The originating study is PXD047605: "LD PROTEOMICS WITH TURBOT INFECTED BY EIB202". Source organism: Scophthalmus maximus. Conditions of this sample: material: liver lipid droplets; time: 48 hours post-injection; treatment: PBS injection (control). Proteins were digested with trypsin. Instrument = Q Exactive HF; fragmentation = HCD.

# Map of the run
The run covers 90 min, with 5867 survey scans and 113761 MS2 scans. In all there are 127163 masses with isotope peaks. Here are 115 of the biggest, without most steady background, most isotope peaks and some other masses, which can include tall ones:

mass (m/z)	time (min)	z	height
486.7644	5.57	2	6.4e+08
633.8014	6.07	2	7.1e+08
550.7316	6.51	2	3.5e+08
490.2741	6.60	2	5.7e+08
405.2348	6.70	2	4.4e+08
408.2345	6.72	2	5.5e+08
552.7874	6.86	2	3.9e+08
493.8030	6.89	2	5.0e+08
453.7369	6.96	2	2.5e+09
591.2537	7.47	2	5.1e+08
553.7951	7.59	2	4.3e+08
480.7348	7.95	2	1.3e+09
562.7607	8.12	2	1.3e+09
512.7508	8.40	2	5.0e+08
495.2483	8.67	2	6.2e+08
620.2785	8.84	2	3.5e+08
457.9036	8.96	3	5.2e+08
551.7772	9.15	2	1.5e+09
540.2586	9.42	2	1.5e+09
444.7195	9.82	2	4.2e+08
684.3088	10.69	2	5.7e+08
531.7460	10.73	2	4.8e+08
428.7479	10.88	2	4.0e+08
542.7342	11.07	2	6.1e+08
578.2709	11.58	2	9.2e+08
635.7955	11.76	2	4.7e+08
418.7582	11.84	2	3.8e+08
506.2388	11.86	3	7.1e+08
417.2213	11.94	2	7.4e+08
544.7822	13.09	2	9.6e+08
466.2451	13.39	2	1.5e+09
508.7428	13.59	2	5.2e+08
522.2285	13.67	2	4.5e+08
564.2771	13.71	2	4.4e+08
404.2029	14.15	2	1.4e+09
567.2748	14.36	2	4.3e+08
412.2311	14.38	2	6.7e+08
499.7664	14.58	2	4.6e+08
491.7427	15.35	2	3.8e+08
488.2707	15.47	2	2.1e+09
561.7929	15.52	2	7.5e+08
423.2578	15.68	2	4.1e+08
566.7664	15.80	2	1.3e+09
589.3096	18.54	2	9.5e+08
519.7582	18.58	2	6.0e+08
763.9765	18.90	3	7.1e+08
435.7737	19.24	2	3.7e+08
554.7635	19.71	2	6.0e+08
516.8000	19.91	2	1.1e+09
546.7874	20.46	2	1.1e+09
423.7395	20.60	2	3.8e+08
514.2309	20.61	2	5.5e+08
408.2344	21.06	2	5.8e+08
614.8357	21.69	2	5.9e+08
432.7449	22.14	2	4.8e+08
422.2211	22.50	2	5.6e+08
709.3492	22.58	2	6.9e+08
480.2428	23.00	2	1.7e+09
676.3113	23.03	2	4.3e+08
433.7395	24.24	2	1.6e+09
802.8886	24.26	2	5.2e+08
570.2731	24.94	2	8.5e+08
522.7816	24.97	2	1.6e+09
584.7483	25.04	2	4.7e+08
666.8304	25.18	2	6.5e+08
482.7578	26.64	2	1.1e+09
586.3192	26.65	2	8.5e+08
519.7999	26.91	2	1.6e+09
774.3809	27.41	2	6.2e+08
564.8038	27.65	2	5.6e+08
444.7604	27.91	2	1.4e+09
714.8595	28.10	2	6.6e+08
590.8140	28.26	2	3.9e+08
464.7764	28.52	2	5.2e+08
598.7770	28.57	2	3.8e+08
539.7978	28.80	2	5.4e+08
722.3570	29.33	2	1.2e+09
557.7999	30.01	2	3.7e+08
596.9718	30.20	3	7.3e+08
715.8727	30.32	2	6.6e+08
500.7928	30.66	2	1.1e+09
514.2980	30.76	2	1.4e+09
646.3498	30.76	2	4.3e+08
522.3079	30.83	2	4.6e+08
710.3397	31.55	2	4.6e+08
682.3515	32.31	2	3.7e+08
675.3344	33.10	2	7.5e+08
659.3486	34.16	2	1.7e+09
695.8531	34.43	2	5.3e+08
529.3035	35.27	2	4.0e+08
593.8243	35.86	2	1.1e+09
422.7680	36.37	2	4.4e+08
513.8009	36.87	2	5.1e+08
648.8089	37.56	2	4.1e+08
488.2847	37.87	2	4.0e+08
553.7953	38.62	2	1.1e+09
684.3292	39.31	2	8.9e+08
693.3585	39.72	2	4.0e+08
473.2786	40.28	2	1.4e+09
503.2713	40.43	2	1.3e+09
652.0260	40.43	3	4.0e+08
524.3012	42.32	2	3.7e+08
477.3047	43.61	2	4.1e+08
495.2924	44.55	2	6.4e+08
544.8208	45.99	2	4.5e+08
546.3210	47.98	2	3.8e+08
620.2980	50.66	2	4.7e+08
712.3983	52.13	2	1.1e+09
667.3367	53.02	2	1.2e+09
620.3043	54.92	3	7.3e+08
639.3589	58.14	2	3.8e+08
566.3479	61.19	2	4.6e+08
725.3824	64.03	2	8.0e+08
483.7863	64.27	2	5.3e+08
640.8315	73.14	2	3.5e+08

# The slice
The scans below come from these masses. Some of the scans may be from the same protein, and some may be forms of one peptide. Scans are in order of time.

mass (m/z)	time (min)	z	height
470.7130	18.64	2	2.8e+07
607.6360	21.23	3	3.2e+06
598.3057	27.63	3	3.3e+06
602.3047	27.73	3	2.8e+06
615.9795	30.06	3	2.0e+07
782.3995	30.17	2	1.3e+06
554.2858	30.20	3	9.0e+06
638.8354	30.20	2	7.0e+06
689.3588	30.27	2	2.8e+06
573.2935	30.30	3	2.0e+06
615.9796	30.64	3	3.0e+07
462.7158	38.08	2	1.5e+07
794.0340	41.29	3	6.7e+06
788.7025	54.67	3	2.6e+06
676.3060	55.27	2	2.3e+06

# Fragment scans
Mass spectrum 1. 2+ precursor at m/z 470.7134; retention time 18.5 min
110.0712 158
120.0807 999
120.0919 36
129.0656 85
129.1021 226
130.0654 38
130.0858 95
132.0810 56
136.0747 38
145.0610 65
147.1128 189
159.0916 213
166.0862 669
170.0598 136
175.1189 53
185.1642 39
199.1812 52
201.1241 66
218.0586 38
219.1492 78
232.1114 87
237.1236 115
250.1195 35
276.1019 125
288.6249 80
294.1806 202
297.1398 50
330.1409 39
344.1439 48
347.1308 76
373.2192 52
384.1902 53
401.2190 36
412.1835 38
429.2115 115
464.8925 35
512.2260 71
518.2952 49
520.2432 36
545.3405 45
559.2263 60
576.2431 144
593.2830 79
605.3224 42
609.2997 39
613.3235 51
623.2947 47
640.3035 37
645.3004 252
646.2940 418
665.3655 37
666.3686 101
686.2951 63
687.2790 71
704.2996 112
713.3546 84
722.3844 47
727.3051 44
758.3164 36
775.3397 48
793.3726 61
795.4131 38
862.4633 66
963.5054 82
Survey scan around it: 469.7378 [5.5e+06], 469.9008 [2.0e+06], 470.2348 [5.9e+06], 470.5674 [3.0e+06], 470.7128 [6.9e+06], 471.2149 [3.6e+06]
Peptide matches:
1. AGSNVM[Oxidation]QAF [99%]
Peak assignments:
immonium F	120.0807
b2	129.0656
y1	166.0862
y2	237.1236
b4	330.1409
b5-NH3	412.1835
b5	429.2115
b6	576.2431
b7-CH4SO	640.3035
b7-H2O	686.2951
b7-NH3	687.2790
b7	704.2996
b8-NH3	758.3164
b8	775.3397

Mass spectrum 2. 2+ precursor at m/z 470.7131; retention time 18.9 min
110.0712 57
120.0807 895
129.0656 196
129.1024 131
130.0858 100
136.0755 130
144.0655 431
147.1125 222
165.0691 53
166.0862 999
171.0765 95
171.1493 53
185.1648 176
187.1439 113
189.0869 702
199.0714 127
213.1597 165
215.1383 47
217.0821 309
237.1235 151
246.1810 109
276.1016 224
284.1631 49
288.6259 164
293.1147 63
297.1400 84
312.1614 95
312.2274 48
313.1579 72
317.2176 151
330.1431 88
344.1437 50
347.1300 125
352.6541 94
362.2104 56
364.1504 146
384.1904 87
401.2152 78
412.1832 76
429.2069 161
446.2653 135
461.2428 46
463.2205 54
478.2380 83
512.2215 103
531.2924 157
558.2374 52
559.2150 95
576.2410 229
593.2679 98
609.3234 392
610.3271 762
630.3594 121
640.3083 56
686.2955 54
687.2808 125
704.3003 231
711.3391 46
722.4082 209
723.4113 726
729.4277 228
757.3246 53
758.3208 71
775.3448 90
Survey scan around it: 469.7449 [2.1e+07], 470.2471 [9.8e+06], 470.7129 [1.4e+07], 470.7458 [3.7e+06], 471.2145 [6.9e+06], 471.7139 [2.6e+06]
Same precursor as scan 1 and at about the same time. Shared peaks include that scan's b2, b4, b5, b6, b7, b8, y1 and y2.
Peptide matches:
1. AGSNVM[Oxidation]QAF [99%]
Peak assignments:
immonium F	120.0807
b2	129.0656
y1	166.0862
y2	237.1235
b4	330.1431
a5	401.2152
b5-NH3	412.1832
b5	429.2069
y4	512.2215
b6-H2O	558.2374
b6-NH3	559.2150
b6	576.2410
b7-CH4SO	640.3083
b7-H2O	686.2955
b7-NH3	687.2808
b7	704.3003
b8-CH4SO	711.3391
b8-H2O	757.3246
b8-NH3	758.3208
b8	775.3448

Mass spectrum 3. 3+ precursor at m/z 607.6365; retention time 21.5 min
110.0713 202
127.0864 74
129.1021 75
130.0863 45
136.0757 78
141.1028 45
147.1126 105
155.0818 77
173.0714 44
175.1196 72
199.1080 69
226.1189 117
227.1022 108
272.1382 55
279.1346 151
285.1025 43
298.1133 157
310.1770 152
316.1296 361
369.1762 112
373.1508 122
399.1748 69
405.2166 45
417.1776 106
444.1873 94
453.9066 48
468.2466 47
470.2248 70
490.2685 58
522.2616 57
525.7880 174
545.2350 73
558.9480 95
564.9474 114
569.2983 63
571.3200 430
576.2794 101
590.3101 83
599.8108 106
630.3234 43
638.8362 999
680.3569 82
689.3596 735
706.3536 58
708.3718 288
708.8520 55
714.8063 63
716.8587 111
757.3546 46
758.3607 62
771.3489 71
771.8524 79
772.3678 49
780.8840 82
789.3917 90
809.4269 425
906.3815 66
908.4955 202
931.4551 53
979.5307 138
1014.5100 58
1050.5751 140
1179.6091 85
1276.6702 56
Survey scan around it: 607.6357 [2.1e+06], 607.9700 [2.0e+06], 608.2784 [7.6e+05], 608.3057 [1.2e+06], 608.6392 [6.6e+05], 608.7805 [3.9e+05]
Peptide matches:
1. AGPW[Dioxidation]TPEAAVTHPEAVR [90%]
Peak assignments:
immonium H	110.0713
internal GP-CO	127.0864
internal GP	155.0818
y1	175.1196
internal TP	199.1080
b3	226.1189
internal PE	227.1022
internal PW[Dioxidation]	316.1296
internal PEAA	369.1762
internal GPW[Dioxidation]	373.1508
y7(2+)	405.2166
internal PW[Dioxidation]T	417.1776
b4	444.1873
internal PEAAV	468.2466
y9(2+)	490.2685
y10(2+)	525.7880
b5	545.2350
y15(3+)	564.9474
y5	571.3200
y11(2+)	590.3101
y12-NH3(2+)	630.3234
y12(2+)	638.8362
y13-H2O(2+)	680.3569
y13(2+)	689.3596
y6	708.3718
y14-H2O(2+)	789.3917
y7	809.4269
y8	908.4955
y9	979.5307
y10	1050.5751
y11	1179.6091
y12	1276.6702

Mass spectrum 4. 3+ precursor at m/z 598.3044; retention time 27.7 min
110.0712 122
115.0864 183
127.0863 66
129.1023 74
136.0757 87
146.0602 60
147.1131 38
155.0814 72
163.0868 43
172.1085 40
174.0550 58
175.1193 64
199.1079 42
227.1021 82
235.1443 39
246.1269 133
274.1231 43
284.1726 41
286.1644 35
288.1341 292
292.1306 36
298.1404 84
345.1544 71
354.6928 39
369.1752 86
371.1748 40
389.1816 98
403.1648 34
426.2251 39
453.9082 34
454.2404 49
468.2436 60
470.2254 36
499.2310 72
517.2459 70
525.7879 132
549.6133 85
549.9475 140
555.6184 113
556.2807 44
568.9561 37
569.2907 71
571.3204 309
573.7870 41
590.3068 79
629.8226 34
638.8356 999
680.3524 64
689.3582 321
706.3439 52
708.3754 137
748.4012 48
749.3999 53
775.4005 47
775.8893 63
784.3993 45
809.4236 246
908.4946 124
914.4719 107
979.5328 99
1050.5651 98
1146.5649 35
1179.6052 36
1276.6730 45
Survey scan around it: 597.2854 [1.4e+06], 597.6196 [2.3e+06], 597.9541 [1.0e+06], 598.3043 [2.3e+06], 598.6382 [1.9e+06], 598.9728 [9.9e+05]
Against scan 3, the neutral mass is about 28.00 Da lighter. The peaks in common include scan 3's y9, y10, y10(2+), y11, y11(2+), y12, y12(2+) and y13(2+). Moved by the same mass, divided by the ion's charge: scan 3's b5 to 517.2459, y15(3+) to 555.6184.
Peptide matches:
1. AGPW[Trp->Kynurenin]TPEAAVTHPEAVR [90%]
Peak assignments:
immonium H	110.0712
internal GP-CO	127.0863
internal GP	155.0814
y1	175.1193
internal TP	199.1079
internal PE	227.1021
y5(2+)	286.1644
internal PW[Trp->Kynurenin]	288.1341
internal W[Trp->Kynurenin]T	292.1306
internal PEA	298.1404
internal GPW[Trp->Kynurenin]	345.1544
y6(2+)	354.6928
internal PEAA	369.1752
internal PW[Trp->Kynurenin]T	389.1816
internal PEAAV	468.2436
b5-H2O	499.2310
b5	517.2459
y10(2+)	525.7879
y15(3+)	555.6184
internal PEAAVT	569.2907
y5	571.3204
y11(2+)	590.3068
y12-H2O(2+)	629.8226
y12(2+)	638.8356
y13-H2O(2+)	680.3524
y13(2+)	689.3582
y6	708.3754
y14-H2O(2+)	775.4005
y14-NH3(2+)	775.8893
y14(2+)	784.3993
y7	809.4236
y8	908.4946
y9	979.5328
y10	1050.5651
y11	1179.6052
y12	1276.6730

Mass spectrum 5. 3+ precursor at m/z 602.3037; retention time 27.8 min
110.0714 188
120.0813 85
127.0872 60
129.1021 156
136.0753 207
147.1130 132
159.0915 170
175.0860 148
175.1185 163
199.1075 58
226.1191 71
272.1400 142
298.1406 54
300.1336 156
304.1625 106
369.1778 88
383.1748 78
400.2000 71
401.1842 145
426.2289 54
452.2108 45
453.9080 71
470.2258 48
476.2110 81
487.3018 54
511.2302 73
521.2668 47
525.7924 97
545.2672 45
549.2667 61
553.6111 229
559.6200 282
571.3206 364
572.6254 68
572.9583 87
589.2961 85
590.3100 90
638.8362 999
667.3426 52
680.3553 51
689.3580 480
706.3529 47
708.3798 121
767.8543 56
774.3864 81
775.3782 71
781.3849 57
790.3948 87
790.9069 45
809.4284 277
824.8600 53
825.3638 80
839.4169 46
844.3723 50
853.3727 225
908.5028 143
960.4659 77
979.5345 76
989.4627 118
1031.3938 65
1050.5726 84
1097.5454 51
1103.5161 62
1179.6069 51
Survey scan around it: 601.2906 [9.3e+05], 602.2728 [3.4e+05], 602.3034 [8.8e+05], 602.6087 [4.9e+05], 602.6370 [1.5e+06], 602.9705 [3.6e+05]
Against scan 4, this peptide measures about 12.00 Da heavier. The peaks in common include that scan's y8, y9, y10, y10(2+), y11, y11(2+), y12(2+) and y13(2+). Shifted by that mass, divided by the ion's charge: scan 4's y14(2+) to 790.3948, y15(3+) to 559.6200.
Peptide matches:
1. AGPW[Oxidation]TPEAAVTHPEAVR [85%]
Peak assignments:
immonium H	110.0714
immonium W	159.0915
y1	175.1185
internal TP	199.1075
b3	226.1191
internal PW[Oxidation]-CO	272.1400
internal PEA	298.1406
internal PW[Oxidation]	300.1336
internal PEAA	369.1778
internal PW[Oxidation]T-H2O	383.1748
internal PW[Oxidation]T	401.1842
b5-H2O	511.2302
y10(2+)	525.7924
y15(3+)	559.6200
y5	571.3206
y11(2+)	590.3100
y12(2+)	638.8362
y13-H2O(2+)	680.3553
y13(2+)	689.3580
y6	708.3798
y14-H2O(2+)	781.3849
y14(2+)	790.3948
y7	809.4284
y8	908.5028
y9	979.5345
y10	1050.5726
y11	1179.6069

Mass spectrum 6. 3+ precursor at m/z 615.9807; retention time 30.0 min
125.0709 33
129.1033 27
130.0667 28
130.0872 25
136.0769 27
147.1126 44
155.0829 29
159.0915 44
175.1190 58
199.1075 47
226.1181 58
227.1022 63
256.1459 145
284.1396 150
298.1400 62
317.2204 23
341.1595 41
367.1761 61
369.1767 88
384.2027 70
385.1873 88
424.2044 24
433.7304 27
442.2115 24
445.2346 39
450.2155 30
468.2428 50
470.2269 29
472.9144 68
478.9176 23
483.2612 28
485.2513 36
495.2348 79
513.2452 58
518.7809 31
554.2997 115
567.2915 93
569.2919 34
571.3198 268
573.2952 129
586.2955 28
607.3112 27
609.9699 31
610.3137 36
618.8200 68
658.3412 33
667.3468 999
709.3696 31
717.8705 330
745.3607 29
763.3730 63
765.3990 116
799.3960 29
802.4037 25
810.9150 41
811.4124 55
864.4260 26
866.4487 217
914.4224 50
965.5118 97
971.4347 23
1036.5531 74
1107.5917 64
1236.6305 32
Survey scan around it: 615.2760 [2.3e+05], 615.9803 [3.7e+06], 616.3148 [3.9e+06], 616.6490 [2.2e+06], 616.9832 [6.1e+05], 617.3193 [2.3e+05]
Relative to scan 3, the neutral mass is about 25.03 Da heavier. Shared peaks include scan 3's b3, y1 and y5. Moved by the same mass, divided by the ion's charge: that scan's y15(3+) to 573.2952.
Peptide matches:
1. AGPWTPEAAVTH[Carbamidomethyl]PEAVR [90%]
Peak assignments:
internal GP	155.0829
immonium W	159.0915
y1	175.1190
internal TP	199.1075
b3	226.1181
internal PE	227.1022
internal PW-CO	256.1459
internal PW	284.1396
internal PEA	298.1400
internal GPW	341.1595
internal PWT-H2O	367.1761
internal PEAA	369.1767
internal PWT	385.1873
y7(2+)	433.7304
internal GPWT	442.2115
internal PEAAV	468.2428
y8(2+)	483.2612
a5	485.2513
b5-H2O	495.2348
b5	513.2452
y9(2+)	518.7809
y10(2+)	554.2997
internal PEAAVT	569.2919
y5	571.3198
y15(3+)	573.2952
p-H2O(3+)	609.9699
y11(2+)	618.8200
y12-H2O(2+)	658.3412
y12(2+)	667.3468
y13(2+)	717.8705
y6	765.3990
y14-NH3(2+)	802.4037
y14(2+)	810.9150
y14(2+)+i	811.4124
y7	866.4487
y8	965.5118
y9	1036.5531
y10	1107.5917
y11	1236.6305

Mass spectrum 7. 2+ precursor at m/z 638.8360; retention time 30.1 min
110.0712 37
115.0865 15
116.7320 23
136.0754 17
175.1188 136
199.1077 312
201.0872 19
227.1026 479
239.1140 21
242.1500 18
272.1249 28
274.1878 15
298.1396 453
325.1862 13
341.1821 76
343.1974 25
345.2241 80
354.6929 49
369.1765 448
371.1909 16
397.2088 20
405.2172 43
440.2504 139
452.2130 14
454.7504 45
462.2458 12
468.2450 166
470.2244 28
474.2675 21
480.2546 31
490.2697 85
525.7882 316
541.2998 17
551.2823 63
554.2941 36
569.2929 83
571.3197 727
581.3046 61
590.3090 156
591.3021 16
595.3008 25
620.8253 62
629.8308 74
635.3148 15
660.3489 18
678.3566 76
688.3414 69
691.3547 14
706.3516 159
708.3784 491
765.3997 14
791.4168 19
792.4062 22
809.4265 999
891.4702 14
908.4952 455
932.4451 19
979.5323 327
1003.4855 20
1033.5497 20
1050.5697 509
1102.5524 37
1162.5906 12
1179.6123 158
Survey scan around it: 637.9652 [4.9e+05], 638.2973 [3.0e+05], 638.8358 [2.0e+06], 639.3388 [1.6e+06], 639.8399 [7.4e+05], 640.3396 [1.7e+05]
Against scan 4, the neutral mass is about 516.23 Da lighter. Recurring here: that scan's y6(2+), y7, y8, y9, y10, y10(2+), y11 and y11(2+).
Peptide matches:
1. PEAAVTHPEAVR [99%]
Peak assignments:
immonium H	110.0712
y1	175.1188
a2	199.1077
internal EA	201.0872
b2	227.1026
internal TH	239.1140
internal AAV	242.1500
internal EAA	272.1249
y2	274.1878
b3	298.1396
a4	341.1821
internal AAVT	343.1974
y3	345.2241
y6(2+)	354.6929
b4	369.1765
internal EAAV	371.1909
internal PEAV	397.2088
y7(2+)	405.2172
a5	440.2504
y8(2+)	454.7504
b5	468.2450
y4	474.2675
y9(2+)	490.2697
y10(2+)	525.7882
a6	541.2998
b6-H2O	551.2823
y5-NH3	554.2941
b6	569.2929
y5	571.3197
y11-H2O(2+)	581.3046
y11(2+)	590.3090
p-H2O(2+)	629.8308
a7	678.3566
b7-H2O	688.3414
y6-NH3	691.3547
b7	706.3516
y6	708.3784
y7-H2O	791.4168
y7-NH3	792.4062
y7	809.4265
y8-NH3	891.4702
y8	908.4952
b9	932.4451
y9	979.5323
b10	1003.4855
y10-NH3	1033.5497
y10	1050.5697
b11	1102.5524
y11-NH3	1162.5906
y11	1179.6123

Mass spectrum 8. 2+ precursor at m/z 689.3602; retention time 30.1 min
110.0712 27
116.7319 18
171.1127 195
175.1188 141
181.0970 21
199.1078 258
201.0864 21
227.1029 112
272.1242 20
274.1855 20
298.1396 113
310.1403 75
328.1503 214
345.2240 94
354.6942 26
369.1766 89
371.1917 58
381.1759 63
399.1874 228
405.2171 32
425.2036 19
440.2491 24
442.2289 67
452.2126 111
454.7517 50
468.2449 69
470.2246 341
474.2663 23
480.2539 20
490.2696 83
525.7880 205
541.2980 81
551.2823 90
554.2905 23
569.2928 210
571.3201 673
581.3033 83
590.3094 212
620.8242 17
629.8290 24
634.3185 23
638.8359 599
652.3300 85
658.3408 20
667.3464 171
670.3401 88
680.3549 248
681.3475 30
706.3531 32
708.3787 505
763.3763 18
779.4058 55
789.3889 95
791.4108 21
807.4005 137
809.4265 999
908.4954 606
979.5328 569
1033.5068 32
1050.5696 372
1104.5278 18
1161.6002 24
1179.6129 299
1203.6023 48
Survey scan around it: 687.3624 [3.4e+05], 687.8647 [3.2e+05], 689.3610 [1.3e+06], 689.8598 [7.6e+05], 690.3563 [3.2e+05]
Compared with scan 7, the neutral mass is about 101.05 Da heavier. The peaks in common include scan 7's y8, y8(2+), y9, y9(2+), y10, y10(2+), y11 and y11(2+). Shifted by that mass: that scan's b2 to 328.1503 (b3 here), b3 to 399.1874 (b4 here), b4 to 470.2246 (b5 here), b5 to 569.2928 (b6 here), b6 to 670.3401 (b7 here).
Peptide matches:
1. TPEAAVTHPEAVR [99%]
Peak assignments:
immonium H	110.0712
a2	171.1127
y1	175.1188
b2-H2O	181.0970
b2	199.1078
internal EA	201.0864
internal PE	227.1029
internal EAA	272.1242
y2	274.1855
internal PEA	298.1396
b3-H2O	310.1403
b3	328.1503
y3	345.2240
y6(2+)	354.6942
internal PEAA	369.1766
a4	371.1917
b4-H2O	381.1759
b4	399.1874
y7(2+)	405.2171
a5	442.2289
b5-H2O	452.2126
y8(2+)	454.7517
internal PEAAV	468.2449
b5	470.2246
y4	474.2663
y9(2+)	490.2696
y10(2+)	525.7880
a6	541.2980
b6-H2O	551.2823
y5-NH3	554.2905
b6	569.2928
y5	571.3201
y11-H2O(2+)	581.3033
y11(2+)	590.3094
y12-H2O(2+)	629.8290
y12(2+)	638.8359
b7-H2O	652.3300
b7	670.3401
p-H2O(2+)	680.3549
y6	708.3787
a8	779.4058
b8-H2O	789.3889
y7-H2O	791.4108
b8	807.4005
y7	809.4265
y8	908.4954
y9	979.5328
y10	1050.5696
b11	1104.5278
y11-H2O	1161.6002
y11	1179.6129
b12	1203.6023

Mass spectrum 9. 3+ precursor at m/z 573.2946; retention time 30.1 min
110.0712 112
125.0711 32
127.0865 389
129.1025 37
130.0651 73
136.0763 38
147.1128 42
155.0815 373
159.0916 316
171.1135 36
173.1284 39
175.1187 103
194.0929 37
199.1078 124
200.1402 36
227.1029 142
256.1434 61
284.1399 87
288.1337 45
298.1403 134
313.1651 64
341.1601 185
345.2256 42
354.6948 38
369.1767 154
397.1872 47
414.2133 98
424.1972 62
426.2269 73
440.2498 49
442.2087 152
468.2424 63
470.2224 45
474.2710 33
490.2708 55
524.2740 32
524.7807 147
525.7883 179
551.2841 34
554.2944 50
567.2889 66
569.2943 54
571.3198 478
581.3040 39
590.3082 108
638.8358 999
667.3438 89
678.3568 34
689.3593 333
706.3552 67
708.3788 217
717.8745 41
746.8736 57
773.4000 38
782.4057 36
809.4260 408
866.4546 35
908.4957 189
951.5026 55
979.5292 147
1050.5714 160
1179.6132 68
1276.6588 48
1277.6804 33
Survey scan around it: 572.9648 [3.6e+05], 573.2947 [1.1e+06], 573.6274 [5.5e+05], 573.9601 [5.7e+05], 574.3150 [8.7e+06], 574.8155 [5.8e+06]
Against scan 6, this peptide measures about 128.06 Da lighter. Shared peaks include scan 6's y1 and y5. Shifted by that mass, divided by the ion's charge: scan 6's y9 to 908.4957 (y8 here), y10 to 979.5292 (y9 here), y10(2+) to 490.2708 (y9(2+) here).
Peptide matches:
1. GPWTPEAAVTHPEAVR [99%]
Peak assignments:
immonium H	110.0712
a2	127.0865
b2	155.0815
immonium W	159.0916
internal AV	171.1135
y1	175.1187
internal TP	199.1078
internal PE	227.1029
internal PW-CO	256.1434
internal PW	284.1399
internal WT	288.1337
internal PEA	298.1403
a3	313.1651
b3	341.1601
y3	345.2256
y6(2+)	354.6948
internal PEAA	369.1767
a4	414.2133
b4-H2O	424.1972
b4	442.2087
internal PEAAV	468.2424
y4	474.2710
y9(2+)	490.2708
y10(2+)	525.7883
y5-NH3	554.2944
p-H2O(3+)	567.2889
internal PEAAVT	569.2943
y5	571.3198
y11-H2O(2+)	581.3040
y11(2+)	590.3082
y12(2+)	638.8358
y13(2+)	689.3593
y6	708.3788
y14-H2O(2+)	773.4000
y14(2+)	782.4057
y7	809.4260
y8	908.4957
y9	979.5292
y10	1050.5714
y11	1179.6132
y12	1276.6588

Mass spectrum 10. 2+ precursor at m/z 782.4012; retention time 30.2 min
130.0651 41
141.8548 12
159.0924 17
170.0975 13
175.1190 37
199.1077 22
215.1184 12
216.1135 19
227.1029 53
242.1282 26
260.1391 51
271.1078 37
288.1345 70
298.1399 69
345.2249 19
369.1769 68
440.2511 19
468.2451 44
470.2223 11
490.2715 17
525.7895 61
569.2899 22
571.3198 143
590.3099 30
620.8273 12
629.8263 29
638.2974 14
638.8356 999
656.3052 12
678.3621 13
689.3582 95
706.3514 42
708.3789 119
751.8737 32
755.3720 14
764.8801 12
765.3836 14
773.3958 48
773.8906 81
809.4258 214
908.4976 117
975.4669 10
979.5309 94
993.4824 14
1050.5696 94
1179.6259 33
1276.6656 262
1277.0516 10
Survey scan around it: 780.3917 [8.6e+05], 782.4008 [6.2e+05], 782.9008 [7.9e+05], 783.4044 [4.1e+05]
Relative to scan 9, this peptide measures about 154.07 Da lighter. Shared peaks include that scan's y9, y9(2+), y10, y10(2+), y11(2+), y12, y12(2+) and y13(2+). Moved by the same mass: scan 9's b4 to 288.1345 (b2 here).
Peptide matches:
1. WTPEAAVTHPEAVR [99%]
Peak assignments:
immonium W	159.0924
y1	175.1190
internal TP	199.1077
internal PE	227.1029
a2	260.1391
b2	288.1345
internal PEA	298.1399
y3	345.2249
internal PEAA	369.1769
internal PEAAV	468.2451
y9(2+)	490.2715
y10(2+)	525.7895
internal PEAAVT	569.2899
y5	571.3198
y11(2+)	590.3099
y12-H2O(2+)	629.8263
b6-H2O	638.2974
y12(2+)	638.8356
b6	656.3052
y13(2+)	689.3582
y6	708.3789
b7	755.3720
p-H2O(2+)	773.3958
p-NH3(2+)	773.8906
y7	809.4258
y8	908.4976
b9-H2O	975.4669
y9	979.5309
b9	993.4824
y10	1050.5696
y12	1276.6656

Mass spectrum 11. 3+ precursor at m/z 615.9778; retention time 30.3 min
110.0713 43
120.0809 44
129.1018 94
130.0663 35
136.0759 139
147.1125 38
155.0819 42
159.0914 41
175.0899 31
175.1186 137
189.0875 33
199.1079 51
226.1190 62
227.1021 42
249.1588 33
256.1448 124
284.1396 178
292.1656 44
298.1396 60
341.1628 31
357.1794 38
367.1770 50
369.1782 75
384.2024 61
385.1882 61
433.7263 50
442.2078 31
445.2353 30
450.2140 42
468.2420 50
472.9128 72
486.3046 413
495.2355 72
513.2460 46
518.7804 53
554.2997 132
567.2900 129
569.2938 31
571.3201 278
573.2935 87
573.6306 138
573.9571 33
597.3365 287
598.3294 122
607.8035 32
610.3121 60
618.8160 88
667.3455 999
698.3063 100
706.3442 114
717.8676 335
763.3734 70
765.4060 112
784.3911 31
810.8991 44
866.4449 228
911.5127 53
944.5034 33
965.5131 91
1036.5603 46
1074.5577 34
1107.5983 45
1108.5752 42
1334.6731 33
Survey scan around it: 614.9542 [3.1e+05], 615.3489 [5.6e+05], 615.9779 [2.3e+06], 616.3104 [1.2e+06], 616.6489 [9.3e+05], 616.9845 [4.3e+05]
Same precursor as scan 6 and at about the same time. Recurring here: scan 6's y9(2+), y10, y10(2+), y11(2+), y12(2+), y13(2+), y14(2+) and y15(3+).
Peptide matches:
1. AGPWTPEAAVTH[Carbamidomethyl]PEAVR [90%]
Peak assignments:
immonium H	110.0713
internal GP	155.0819
immonium W	159.0914
y1	175.1186
internal TP	199.1079
b3	226.1190
internal PE	227.1021
internal PW-CO	256.1448
internal PW	284.1396
internal PEA	298.1396
internal GPW	341.1628
internal PWT-H2O	367.1770
internal PEAA	369.1782
internal PWT	385.1882
y7(2+)	433.7263
internal GPWT	442.2078
internal PEAAV	468.2420
b5-H2O	495.2355
b5	513.2460
y9(2+)	518.7804
y10(2+)	554.2997
internal PEAAVT	569.2938
y5	571.3201
y15(3+)	573.2935
y15(3+)+i	573.6306
p-NH3(3+)	610.3121
y11(2+)	618.8160
y12(2+)	667.3455
y13(2+)	717.8676
y6	765.4060
y14(2+)	810.8991
y7	866.4449
y8	965.5131
y9	1036.5603
y10	1107.5983

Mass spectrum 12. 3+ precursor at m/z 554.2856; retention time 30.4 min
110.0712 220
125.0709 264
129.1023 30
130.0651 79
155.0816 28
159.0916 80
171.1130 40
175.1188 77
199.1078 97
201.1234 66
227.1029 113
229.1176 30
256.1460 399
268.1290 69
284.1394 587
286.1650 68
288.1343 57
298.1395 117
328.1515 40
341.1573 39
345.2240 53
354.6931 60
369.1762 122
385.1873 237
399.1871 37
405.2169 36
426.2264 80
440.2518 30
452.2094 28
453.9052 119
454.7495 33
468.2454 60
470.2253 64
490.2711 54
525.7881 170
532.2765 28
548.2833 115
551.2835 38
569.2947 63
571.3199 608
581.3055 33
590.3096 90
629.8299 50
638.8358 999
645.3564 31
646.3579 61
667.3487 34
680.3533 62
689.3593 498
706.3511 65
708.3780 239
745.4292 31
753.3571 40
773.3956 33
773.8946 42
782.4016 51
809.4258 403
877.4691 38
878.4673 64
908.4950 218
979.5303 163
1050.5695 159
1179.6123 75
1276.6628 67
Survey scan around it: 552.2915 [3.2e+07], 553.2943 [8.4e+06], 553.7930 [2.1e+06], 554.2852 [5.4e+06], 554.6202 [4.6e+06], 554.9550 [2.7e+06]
Against scan 9, this peptide measures about 57.03 Da lighter. Shared peaks include scan 9's y10, y10(2+), y11, y11(2+), y12, y12(2+), y13(2+) and y14(2+). Moved by the same mass: that scan's b3 to 284.1394 (b2 here), b4 to 385.1873 (b3 here).
Peptide matches:
1. PWTPEAAVTHPEAVR [99%]
Peak assignments:
immonium H	110.0712
immonium W	159.0916
internal AV	171.1130
y1	175.1188
internal TP	199.1078
internal VT	201.1234
internal PE	227.1029
a2	256.1460
b2	284.1394
y5(2+)	286.1650
internal WT	288.1343
internal PEA	298.1395
internal TPE	328.1515
y3	345.2240
y6(2+)	354.6931
internal PEAA	369.1762
b3	385.1873
internal TPEA	399.1871
y7(2+)	405.2169
y12(3+)	426.2264
y8(2+)	454.7495
internal PEAAV	468.2454
y9(2+)	490.2711
y10(2+)	525.7881
p-H2O(3+)	548.2833
internal PEAAVT	569.2947
y5	571.3199
y11-H2O(2+)	581.3055
y11(2+)	590.3096
y12-H2O(2+)	629.8299
y12(2+)	638.8358
y13-H2O(2+)	680.3533
y13(2+)	689.3593
y6	708.3780
b7	753.3571
y14-H2O(2+)	773.3956
y14-H2O(2+)+i	773.8946
y14(2+)	782.4016
y7	809.4258
y8	908.4950
y9	979.5303
y10	1050.5695
y11	1179.6123
y12	1276.6628

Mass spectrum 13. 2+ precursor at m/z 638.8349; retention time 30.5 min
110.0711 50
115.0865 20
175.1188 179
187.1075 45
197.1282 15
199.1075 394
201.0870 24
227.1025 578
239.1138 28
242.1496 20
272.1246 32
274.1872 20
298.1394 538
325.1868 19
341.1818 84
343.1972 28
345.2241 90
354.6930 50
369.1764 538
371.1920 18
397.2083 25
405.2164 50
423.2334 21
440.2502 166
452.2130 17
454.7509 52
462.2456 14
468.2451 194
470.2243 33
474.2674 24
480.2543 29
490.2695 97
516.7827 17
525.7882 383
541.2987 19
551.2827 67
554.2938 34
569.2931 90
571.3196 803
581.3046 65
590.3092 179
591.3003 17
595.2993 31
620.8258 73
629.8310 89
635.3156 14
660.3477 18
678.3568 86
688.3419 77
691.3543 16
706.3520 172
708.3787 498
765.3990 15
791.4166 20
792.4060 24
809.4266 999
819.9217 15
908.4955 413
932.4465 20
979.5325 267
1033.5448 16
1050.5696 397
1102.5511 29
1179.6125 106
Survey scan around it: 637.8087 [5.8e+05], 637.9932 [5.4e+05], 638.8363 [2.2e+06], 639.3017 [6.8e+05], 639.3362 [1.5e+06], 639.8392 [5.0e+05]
Same precursor as scan 7 and at about the same time. Recurring here: scan 7's y8, y8(2+), y9, y9(2+), y10, y10(2+), y11 and y11(2+).
Peptide matches:
1. PEAAVTHPEAVR [99%]
Peak assignments:
immonium H	110.0711
y1	175.1188
a2	199.1075
internal EA	201.0870
b2	227.1025
internal TH	239.1138
internal AAV	242.1496
internal EAA	272.1246
y2	274.1872
b3	298.1394
a4	341.1818
internal AAVT	343.1972
y3	345.2241
y6(2+)	354.6930
b4	369.1764
internal EAAV	371.1920
internal PEAV	397.2083
y7(2+)	405.2164
a5	440.2502
y8(2+)	454.7509
b5	468.2451
y4	474.2674
y9(2+)	490.2695
y10-H2O(2+)	516.7827
y10(2+)	525.7882
a6	541.2987
b6-H2O	551.2827
y5-NH3	554.2938
b6	569.2931
y5	571.3196
y11-H2O(2+)	581.3046
y11(2+)	590.3092
p-H2O(2+)	629.8310
a7	678.3568
b7-H2O	688.3419
y6-NH3	691.3543
b7	706.3520
y6	708.3787
y7-H2O	791.4166
y7-NH3	792.4060
y7	809.4266
y8	908.4955
b9	932.4465
y9	979.5325
y10-NH3	1033.5448
y10	1050.5696
b11	1102.5511
y11	1179.6125

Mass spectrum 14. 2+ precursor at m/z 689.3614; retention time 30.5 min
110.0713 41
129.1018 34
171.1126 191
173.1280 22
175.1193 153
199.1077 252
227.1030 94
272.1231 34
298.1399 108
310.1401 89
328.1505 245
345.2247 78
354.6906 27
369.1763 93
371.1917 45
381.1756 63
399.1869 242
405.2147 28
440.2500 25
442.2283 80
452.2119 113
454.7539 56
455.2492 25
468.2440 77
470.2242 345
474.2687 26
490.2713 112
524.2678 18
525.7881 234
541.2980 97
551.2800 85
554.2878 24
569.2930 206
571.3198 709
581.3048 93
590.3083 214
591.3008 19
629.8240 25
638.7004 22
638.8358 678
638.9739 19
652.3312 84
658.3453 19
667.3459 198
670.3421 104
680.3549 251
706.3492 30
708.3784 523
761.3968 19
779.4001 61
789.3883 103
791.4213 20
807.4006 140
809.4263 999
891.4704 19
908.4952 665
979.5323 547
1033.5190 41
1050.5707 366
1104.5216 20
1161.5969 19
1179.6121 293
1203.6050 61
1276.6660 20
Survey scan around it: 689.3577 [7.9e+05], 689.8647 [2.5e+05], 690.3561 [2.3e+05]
Same precursor as scan 8 and at about the same time. Shared peaks include scan 8's y8(2+), y9, y9(2+), y10, y10(2+), y11, y11(2+) and y12(2+).
Peptide matches:
1. TPEAAVTHPEAVR [99%]
Peak assignments:
immonium H	110.0713
a2	171.1126
y1	175.1193
b2	199.1077
internal PE	227.1030
internal EAA	272.1231
internal PEA	298.1399
b3-H2O	310.1401
b3	328.1505
y3	345.2247
y6(2+)	354.6906
internal PEAA	369.1763
a4	371.1917
b4-H2O	381.1756
b4	399.1869
y7(2+)	405.2147
a5	442.2283
b5-H2O	452.2119
y8(2+)	454.7539
internal PEAAV	468.2440
b5	470.2242
y4	474.2687
y9(2+)	490.2713
y10(2+)	525.7881
a6	541.2980
b6-H2O	551.2800
y5-NH3	554.2878
b6	569.2930
y5	571.3198
y11-H2O(2+)	581.3048
y11(2+)	590.3083
y12(2+)	638.8358
b7-H2O	652.3312
b7	670.3421
p-H2O(2+)	680.3549
y6	708.3784
a8	779.4001
b8-H2O	789.3883
y7-H2O	791.4213
b8	807.4006
y7	809.4263
y8-NH3	891.4704
y8	908.4952
y9	979.5323
y10	1050.5707
y11-H2O	1161.5969
y11	1179.6121
b12	1203.6050
y12	1276.6660

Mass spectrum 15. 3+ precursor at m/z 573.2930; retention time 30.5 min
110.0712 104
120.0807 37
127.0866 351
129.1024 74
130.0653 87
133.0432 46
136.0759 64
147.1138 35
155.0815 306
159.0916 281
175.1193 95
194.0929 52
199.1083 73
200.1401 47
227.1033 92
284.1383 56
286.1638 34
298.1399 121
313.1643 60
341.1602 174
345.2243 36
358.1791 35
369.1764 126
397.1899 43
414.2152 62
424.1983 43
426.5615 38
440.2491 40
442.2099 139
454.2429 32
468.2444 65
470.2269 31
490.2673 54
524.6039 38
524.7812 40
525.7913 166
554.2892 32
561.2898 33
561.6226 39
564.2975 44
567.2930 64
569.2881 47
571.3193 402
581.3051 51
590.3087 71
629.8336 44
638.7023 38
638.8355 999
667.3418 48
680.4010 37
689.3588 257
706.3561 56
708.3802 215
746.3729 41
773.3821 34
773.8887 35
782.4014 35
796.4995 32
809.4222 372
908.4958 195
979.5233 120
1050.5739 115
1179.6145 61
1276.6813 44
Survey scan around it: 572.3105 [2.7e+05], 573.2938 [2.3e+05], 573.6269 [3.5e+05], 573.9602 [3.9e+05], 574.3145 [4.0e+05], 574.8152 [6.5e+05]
The same precursor as scan 9 and at about the same time. The peaks in common include that scan's y9(2+), y10, y10(2+), y11, y11(2+), y12(2+), y13(2+) and y14(2+).
Peptide matches:
1. GPWTPEAAVTHPEAVR [99%]
Peak assignments:
immonium H	110.0712
a2	127.0866
b2	155.0815
immonium W	159.0916
y1	175.1193
internal TP	199.1083
internal PE	227.1033
internal PW	284.1383
y5(2+)	286.1638
internal PEA	298.1399
a3	313.1643
b3	341.1602
y3	345.2243
internal PEAA	369.1764
a4	414.2152
b4-H2O	424.1983
b4	442.2099
internal PEAAV	468.2444
y9(2+)	490.2673
y10(2+)	525.7913
y5-NH3	554.2892
p-H2O(3+)	567.2930
y5	571.3193
y11-H2O(2+)	581.3051
y11(2+)	590.3087
y12-H2O(2+)	629.8336
y12(2+)	638.8355
y13(2+)	689.3588
y6	708.3802
y14-NH3(2+)	773.8887
y14(2+)	782.4014
y7	809.4222
y8	908.4958
y9	979.5233
y10	1050.5739
y11	1179.6145

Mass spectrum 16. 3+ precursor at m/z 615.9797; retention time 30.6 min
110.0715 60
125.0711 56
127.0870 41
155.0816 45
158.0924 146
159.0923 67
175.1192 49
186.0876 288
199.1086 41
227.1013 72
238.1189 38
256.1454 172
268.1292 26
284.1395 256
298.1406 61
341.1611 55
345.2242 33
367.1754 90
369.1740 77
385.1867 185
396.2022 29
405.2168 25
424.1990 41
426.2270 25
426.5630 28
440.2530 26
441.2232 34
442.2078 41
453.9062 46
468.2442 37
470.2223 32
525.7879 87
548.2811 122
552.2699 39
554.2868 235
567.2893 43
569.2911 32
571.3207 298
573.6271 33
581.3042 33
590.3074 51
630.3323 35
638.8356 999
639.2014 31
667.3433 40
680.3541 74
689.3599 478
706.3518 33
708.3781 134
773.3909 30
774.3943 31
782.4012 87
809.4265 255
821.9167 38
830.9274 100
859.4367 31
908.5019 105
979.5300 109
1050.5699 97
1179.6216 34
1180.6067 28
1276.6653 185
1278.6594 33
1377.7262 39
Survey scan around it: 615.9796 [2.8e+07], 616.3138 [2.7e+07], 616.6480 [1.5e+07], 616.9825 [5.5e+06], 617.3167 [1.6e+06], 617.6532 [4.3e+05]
Compared with scan 3, this peptide measures about 25.03 Da heavier. Shared peaks include that scan's y9, y10, y10(2+), y11, y11(2+), y12, y12(2+) and y13(2+).
Peptide matches:
1. [Carbamidomethyl]-AGPWTPEAAVTHPEAVR [85%]
Peak assignments:
immonium H	110.0715
internal GP-CO	127.0870
internal GP	155.0816
a2	158.0924
immonium W	159.0923
y1	175.1192
b2	186.0876
internal TP	199.1086
internal PE	227.1013
internal PW-CO	256.1454
internal PW	284.1395
internal PEA	298.1406
internal GPW	341.1611
y3	345.2242
internal PWT-H2O	367.1754
internal PEAA	369.1740
internal PWT	385.1867
y7(2+)	405.2168
internal GPWT	442.2078
internal PEAAV	468.2442
y10(2+)	525.7879
y15(3+)	554.2868
internal PEAAVT	569.2911
y5	571.3207
y11-H2O(2+)	581.3042
y11(2+)	590.3074
y12(2+)	638.8356
y13-H2O(2+)	680.3541
y13(2+)	689.3599
y6	708.3781
y14-H2O(2+)	773.3909
y14(2+)	782.4012
y7	809.4265
y15-H2O(2+)	821.9167
y15(2+)	830.9274
y16(2+)	859.4367
y8	908.5019
y9	979.5300
y10	1050.5699
y11	1179.6216
y12	1276.6653

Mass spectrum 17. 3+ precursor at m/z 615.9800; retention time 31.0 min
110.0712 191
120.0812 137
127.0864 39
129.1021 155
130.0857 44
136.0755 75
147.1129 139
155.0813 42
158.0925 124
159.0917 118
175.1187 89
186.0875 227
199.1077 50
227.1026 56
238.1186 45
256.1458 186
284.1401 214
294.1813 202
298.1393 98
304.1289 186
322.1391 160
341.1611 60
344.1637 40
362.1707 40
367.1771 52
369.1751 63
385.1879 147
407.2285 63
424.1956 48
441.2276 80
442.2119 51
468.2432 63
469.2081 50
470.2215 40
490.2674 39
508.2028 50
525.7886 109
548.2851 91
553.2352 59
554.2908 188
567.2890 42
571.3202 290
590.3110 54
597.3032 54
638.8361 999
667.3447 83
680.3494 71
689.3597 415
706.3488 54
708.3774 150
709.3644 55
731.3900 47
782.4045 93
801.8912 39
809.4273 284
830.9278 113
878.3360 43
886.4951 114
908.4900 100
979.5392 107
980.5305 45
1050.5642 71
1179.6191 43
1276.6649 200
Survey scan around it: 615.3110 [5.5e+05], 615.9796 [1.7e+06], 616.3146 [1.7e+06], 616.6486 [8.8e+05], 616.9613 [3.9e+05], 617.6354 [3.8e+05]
Peptide matches: no reliable match

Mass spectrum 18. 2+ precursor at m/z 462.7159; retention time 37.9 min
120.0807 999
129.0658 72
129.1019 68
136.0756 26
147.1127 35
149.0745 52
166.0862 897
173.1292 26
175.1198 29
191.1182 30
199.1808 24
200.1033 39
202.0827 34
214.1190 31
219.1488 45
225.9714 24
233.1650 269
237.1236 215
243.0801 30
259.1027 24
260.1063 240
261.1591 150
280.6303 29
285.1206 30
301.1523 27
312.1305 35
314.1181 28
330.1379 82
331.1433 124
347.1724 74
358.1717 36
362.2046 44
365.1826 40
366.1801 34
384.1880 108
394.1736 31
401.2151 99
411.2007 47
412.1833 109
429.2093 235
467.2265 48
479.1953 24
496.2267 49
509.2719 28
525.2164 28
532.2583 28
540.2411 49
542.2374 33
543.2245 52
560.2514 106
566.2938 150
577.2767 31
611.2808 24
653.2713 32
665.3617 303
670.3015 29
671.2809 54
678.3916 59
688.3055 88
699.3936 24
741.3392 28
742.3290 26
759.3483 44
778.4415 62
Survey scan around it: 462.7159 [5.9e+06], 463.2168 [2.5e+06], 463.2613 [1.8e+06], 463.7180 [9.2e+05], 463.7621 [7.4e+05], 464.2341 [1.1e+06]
Against scan 2, the neutral mass is about 15.99 Da lighter. Shared peaks include that scan's b2, b4, b5, y1 and y2. Moved by the same mass: that scan's b6 to 560.2514, b7 to 688.3055, b8 to 759.3483, y4 to 496.2267.
Peptide matches:
1. AGSNVMQAF [99%]
Peak assignments:
immonium F	120.0807
b2	129.0658
y1	166.0862
internal QA	200.1033
internal SN	202.0827
internal NV	214.1190
y2	237.1236
internal GSN	259.1027
internal MQ	260.1063
internal SNV	301.1523
b4-H2O	312.1305
b4	330.1379
internal MQA	331.1433
y3-H2O	347.1724
internal GSNV	358.1717
y3	365.1826
a5	401.2151
b5-H2O	411.2007
b5-NH3	412.1833
b5	429.2093
y4-NH3	479.1953
y4	496.2267
a6	532.2583
b6-H2O	542.2374
b6-NH3	543.2245
b6	560.2514
b7-H2O	670.3015
b7-NH3	671.2809
b7	688.3055
b8-H2O	741.3392
b8	759.3483

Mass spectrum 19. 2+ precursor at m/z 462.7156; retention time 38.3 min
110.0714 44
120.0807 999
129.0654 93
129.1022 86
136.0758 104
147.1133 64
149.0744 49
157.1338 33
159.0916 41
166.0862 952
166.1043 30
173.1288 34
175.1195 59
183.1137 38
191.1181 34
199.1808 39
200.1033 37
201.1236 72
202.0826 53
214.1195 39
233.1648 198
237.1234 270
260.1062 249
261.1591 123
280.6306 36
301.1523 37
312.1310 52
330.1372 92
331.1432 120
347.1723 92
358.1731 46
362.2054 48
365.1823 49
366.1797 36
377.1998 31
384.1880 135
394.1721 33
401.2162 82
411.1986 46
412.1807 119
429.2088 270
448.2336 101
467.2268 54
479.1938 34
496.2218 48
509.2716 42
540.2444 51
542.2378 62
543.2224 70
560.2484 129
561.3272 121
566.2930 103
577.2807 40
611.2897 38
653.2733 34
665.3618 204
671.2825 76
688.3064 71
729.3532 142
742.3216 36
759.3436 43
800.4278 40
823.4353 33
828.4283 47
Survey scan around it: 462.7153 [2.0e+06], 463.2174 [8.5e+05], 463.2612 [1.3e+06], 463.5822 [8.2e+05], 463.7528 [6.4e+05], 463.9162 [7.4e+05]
The same precursor as scan 18 and at about the same time. Shared peaks include that scan's b5, b6, b7, b8, y1, y2, y3 and y4.
Peptide matches:
1. AGSNVMQAF [99%]
Peak assignments:
immonium F	120.0807
b2	129.0654
y1	166.0862
internal QA	200.1033
internal SN	202.0826
internal NV	214.1195
y2	237.1234
internal MQ	260.1062
internal SNV	301.1523
b4-H2O	312.1310
b4	330.1372
internal MQA	331.1432
y3-H2O	347.1723
internal GSNV	358.1731
y3	365.1823
a5	401.2162
b5-H2O	411.1986
b5-NH3	412.1807
b5	429.2088
y4-NH3	479.1938
y4	496.2218
b6-H2O	542.2378
b6-NH3	543.2224
b6	560.2484
b7-NH3	671.2825
b7	688.3064
b8-NH3	742.3216
b8	759.3436

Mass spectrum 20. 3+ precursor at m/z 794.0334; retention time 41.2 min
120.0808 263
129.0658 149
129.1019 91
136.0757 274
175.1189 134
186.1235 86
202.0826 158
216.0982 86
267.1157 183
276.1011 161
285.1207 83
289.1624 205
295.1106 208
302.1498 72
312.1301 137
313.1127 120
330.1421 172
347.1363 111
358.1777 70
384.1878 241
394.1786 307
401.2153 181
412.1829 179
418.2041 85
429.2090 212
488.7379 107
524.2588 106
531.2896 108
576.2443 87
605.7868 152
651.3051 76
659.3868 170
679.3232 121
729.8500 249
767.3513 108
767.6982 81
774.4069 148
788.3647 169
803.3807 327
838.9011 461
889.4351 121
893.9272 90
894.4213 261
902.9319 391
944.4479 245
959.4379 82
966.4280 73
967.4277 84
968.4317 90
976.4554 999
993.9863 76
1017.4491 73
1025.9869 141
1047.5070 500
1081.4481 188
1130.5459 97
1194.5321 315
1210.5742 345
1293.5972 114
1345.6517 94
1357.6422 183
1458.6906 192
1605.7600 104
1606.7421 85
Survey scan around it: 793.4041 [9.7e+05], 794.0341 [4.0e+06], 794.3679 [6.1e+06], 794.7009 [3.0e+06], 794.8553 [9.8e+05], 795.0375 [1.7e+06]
Compared with scan 1, this peptide measures about 1439.67 Da heavier. Recurring here: scan 1's b2, b4, b5 and b6. Shifted by that mass: scan 1's y1 to 1605.7600 (y13 here).
Peptide matches:
1. AGSNVM[Oxidation]QAFTFYASDDKLENR [99%]
Peak assignments:
immonium F	120.0808
b2	129.0658
immonium Y	136.0757
y1	175.1189
internal SN	202.0826
b3	216.0982
internal M[Oxidation]Q	276.1011
y2	289.1624
b4-H2O	312.1301
b4-NH3	313.1127
b4	330.1421
internal M[Oxidation]QA	347.1363
a5	401.2153
b5-NH3	412.1829
y3	418.2041
b5	429.2090
y8(2+)	488.7379
y9(2+)	524.2588
y4	531.2896
b6	576.2443
y10(2+)	605.7868
y5	659.3868
y11(2+)	679.3232
y12(2+)	729.8500
y6	774.4069
p-NH3(3+)	788.3647
y13(2+)	803.3807
y14(2+)	838.9011
y7	889.4351
y15-H2O(2+)	893.9272
y15-NH3(2+)	894.4213
y15(2+)	902.9319
y8-NH3	959.4379
y17-CH4SO(2+)	993.9863
y17(2+)	1025.9869
y9	1047.5070
y10	1210.5742
y11	1357.6422
y12	1458.6906
y13	1605.7600
Probable second peptide in the scan: M[Oxidation]FVLDEADEM[Oxidation]LSR, charge 2, m/z 794.36; its peaks: b2 295.1106, b3 394.1786, y9 1081.4481, y10 1194.5321, y11 1293.5972

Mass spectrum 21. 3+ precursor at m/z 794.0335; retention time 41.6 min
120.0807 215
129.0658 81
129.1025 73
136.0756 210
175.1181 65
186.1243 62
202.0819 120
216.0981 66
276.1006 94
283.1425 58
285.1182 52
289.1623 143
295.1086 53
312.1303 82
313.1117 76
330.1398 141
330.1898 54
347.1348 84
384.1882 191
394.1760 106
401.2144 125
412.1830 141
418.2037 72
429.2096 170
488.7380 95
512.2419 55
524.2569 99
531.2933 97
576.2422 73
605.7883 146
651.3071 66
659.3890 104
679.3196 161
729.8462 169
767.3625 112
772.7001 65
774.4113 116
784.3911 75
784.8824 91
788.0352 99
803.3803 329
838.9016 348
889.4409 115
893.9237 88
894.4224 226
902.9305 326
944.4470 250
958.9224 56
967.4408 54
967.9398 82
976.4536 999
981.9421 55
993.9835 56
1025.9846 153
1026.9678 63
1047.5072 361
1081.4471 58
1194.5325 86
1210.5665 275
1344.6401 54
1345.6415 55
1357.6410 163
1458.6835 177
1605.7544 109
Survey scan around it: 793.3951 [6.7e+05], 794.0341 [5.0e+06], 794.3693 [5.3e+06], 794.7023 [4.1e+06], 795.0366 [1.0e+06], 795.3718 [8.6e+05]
The same precursor as scan 20 and at about the same time. Shared peaks include scan 20's y11(2+), y12, y12(2+), y13, y13(2+), y14(2+), y15(2+) and y17(2+).
Peptide matches:
1. AGSNVM[Oxidation]QAFTFYASDDKLENR [99%]
Peak assignments:
immonium F	120.0807
b2	129.0658
immonium Y	136.0756
y1	175.1181
internal SN	202.0819
b3	216.0981
internal M[Oxidation]Q	276.1006
y2	289.1623
b4-H2O	312.1303
b4-NH3	313.1117
b4	330.1398
y5(2+)	330.1898
a5	401.2144
b5-NH3	412.1830
y3	418.2037
b5	429.2096
y8(2+)	488.7380
y9(2+)	524.2569
y4	531.2933
b6	576.2422
y10(2+)	605.7883
y5	659.3890
y11(2+)	679.3196
y12(2+)	729.8462
p-CH4SO(3+)	772.7001
y6	774.4113
p-H2O(3+)	788.0352
y13(2+)	803.3803
y14(2+)	838.9016
y7	889.4409
y15-H2O(2+)	893.9237
y15-NH3(2+)	894.4224
y15(2+)	902.9305
y16-H2O(2+)	967.4408
y16-NH3(2+)	967.9398
b18(2+)	981.9421
y17-CH4SO(2+)	993.9835
y17(2+)	1025.9846
y9	1047.5072
y10	1210.5665
y11	1357.6410
y12	1458.6835
y13	1605.7544

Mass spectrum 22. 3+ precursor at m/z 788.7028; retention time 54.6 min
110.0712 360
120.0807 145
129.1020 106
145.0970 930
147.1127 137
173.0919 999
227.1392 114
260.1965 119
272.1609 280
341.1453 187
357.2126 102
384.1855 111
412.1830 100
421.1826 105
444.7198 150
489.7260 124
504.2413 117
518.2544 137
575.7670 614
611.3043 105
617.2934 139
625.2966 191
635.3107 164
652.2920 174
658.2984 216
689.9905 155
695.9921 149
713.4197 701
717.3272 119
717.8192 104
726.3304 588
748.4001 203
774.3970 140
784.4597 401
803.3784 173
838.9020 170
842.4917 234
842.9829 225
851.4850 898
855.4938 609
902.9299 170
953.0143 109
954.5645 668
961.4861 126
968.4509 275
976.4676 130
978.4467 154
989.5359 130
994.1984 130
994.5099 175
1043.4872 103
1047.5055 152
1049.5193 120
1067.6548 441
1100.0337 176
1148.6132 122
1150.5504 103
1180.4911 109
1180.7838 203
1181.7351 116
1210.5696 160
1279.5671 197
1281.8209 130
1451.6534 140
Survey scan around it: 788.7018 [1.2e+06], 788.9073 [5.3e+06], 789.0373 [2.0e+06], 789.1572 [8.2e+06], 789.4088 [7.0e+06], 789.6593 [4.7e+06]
Against scan 20, the neutral mass is about 15.99 Da lighter. Recurring here: that scan's y9, y10, y13(2+), y14(2+) and y15(2+).
Peptide matches:
1. AGSNVMQAFTFYASDDKLENR [90%]
Peak assignments:
immonium F	120.0807
b5-NH3	412.1830
y13(2+)	803.3784
y14(2+)	838.9020
y15(2+)	902.9299
y16(2+)	968.4509
y8	976.4676
y9	1047.5055
y10	1210.5696
Probable second peptide in the scan: TAVIDHHNFDVSDPGEHTLIVAAPENLLK, charge 4, m/z 788.91; its peaks: y1 147.1127, b2 173.0919, y2 260.1965, b3 272.1609, y6 713.4197, y7 784.4597, y8 855.4938, y9 954.5645, b13 1451.6534

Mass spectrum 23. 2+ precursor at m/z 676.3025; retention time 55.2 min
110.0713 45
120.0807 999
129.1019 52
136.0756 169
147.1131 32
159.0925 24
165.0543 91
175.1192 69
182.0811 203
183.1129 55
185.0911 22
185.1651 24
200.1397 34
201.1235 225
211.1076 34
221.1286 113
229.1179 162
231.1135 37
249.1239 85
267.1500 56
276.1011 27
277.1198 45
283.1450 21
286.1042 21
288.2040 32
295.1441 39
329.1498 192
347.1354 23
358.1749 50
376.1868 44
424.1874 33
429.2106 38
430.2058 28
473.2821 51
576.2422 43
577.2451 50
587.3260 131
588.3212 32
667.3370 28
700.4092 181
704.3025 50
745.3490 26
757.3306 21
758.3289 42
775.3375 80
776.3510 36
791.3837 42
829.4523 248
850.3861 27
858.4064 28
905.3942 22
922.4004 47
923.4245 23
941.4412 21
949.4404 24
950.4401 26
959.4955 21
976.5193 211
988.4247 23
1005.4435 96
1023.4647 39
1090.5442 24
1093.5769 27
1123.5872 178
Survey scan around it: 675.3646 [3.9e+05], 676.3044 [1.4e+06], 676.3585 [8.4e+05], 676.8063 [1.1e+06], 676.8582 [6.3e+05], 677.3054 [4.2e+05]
Against scan 1, the neutral mass is about 411.18 Da heavier. The peaks in common include scan 1's b5, b6, b7 and b8.
Peptide matches:
1. AGSNVM[Oxidation]QAFTFY [99%]
Peak assignments:
immonium F	120.0807
immonium Y	136.0756
y1	182.0811
internal FT-CO	221.1286
internal FT-H2O	231.1135
internal FT	249.1239
internal M[Oxidation]Q	276.1011
y2	329.1498
internal M[Oxidation]QA	347.1354
internal GSNV	358.1749
b5	429.2106
y3	430.2058
b6	576.2422
b7	704.3025
b8-H2O	757.3306
b8-NH3	758.3289
b8	775.3375
y6	776.3510
b9-CH4SO	858.4064
b9-NH3	905.3942
b9	922.4004
b10-H2O	1005.4435
b10	1023.4647

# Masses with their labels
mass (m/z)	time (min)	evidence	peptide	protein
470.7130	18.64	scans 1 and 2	AGSNVM[Oxidation]QAF	Hcy-binding domain-containing protein (A0A6A4SN23)
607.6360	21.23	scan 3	AGPW[Dioxidation]TPEAAVTHPEAVR	Hcy-binding domain-containing protein (A0A6A4SN23)
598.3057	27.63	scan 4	AGPW[Trp->Kynurenin]TPEAAVTHPEAVR	Hcy-binding domain-containing protein (A0A6A4SN23)
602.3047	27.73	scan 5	AGPW[Oxidation]TPEAAVTHPEAVR	Hcy-binding domain-containing protein (A0A6A4SN23)
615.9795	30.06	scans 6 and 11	AGPWTPEAAVTH[Carbamidomethyl]PEAVR	Hcy-binding domain-containing protein (A0A6A4SN23)
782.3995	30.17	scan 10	WTPEAAVTHPEAVR	Hcy-binding domain-containing protein (A0A6A4SN23)
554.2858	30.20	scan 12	PWTPEAAVTHPEAVR	Hcy-binding domain-containing protein (A0A6A4SN23)
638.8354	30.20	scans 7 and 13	PEAAVTHPEAVR	Hcy-binding domain-containing protein (A0A6A4SN23)
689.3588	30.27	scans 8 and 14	TPEAAVTHPEAVR	Hcy-binding domain-containing protein (A0A6A4SN23)
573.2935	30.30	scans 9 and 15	GPWTPEAAVTHPEAVR	Hcy-binding domain-containing protein (A0A6A4SN23)
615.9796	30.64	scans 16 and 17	[Carbamidomethyl]-AGPWTPEAAVTHPEAVR	Hcy-binding domain-containing protein (A0A6A4SN23)
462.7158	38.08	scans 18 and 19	AGSNVMQAF	Hcy-binding domain-containing protein (A0A6A4SN23)
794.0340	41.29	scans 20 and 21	AGSNVM[Oxidation]QAFTFYASDDKLENR	Hcy-binding domain-containing protein (A0A6A4SN23)
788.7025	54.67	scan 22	AGSNVMQAFTFYASDDKLENR	Hcy-binding domain-containing protein (A0A6A4SN23)
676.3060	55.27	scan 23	AGSNVM[Oxidation]QAFTFY	Hcy-binding domain-containing protein (A0A6A4SN23)

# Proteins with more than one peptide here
- Scans 1, 2, 3, 4, 5, 6, 7, 8, 9, 10, 11, 12, 13, 14, 15, 16, 18, 19, 20, 21, 22 and 23: 9 peptides of Hcy-binding domain-containing protein (F2P81_014125, A0A6A4SN23). These scans cover residues 77-93 and 102-122 of its 442 residues.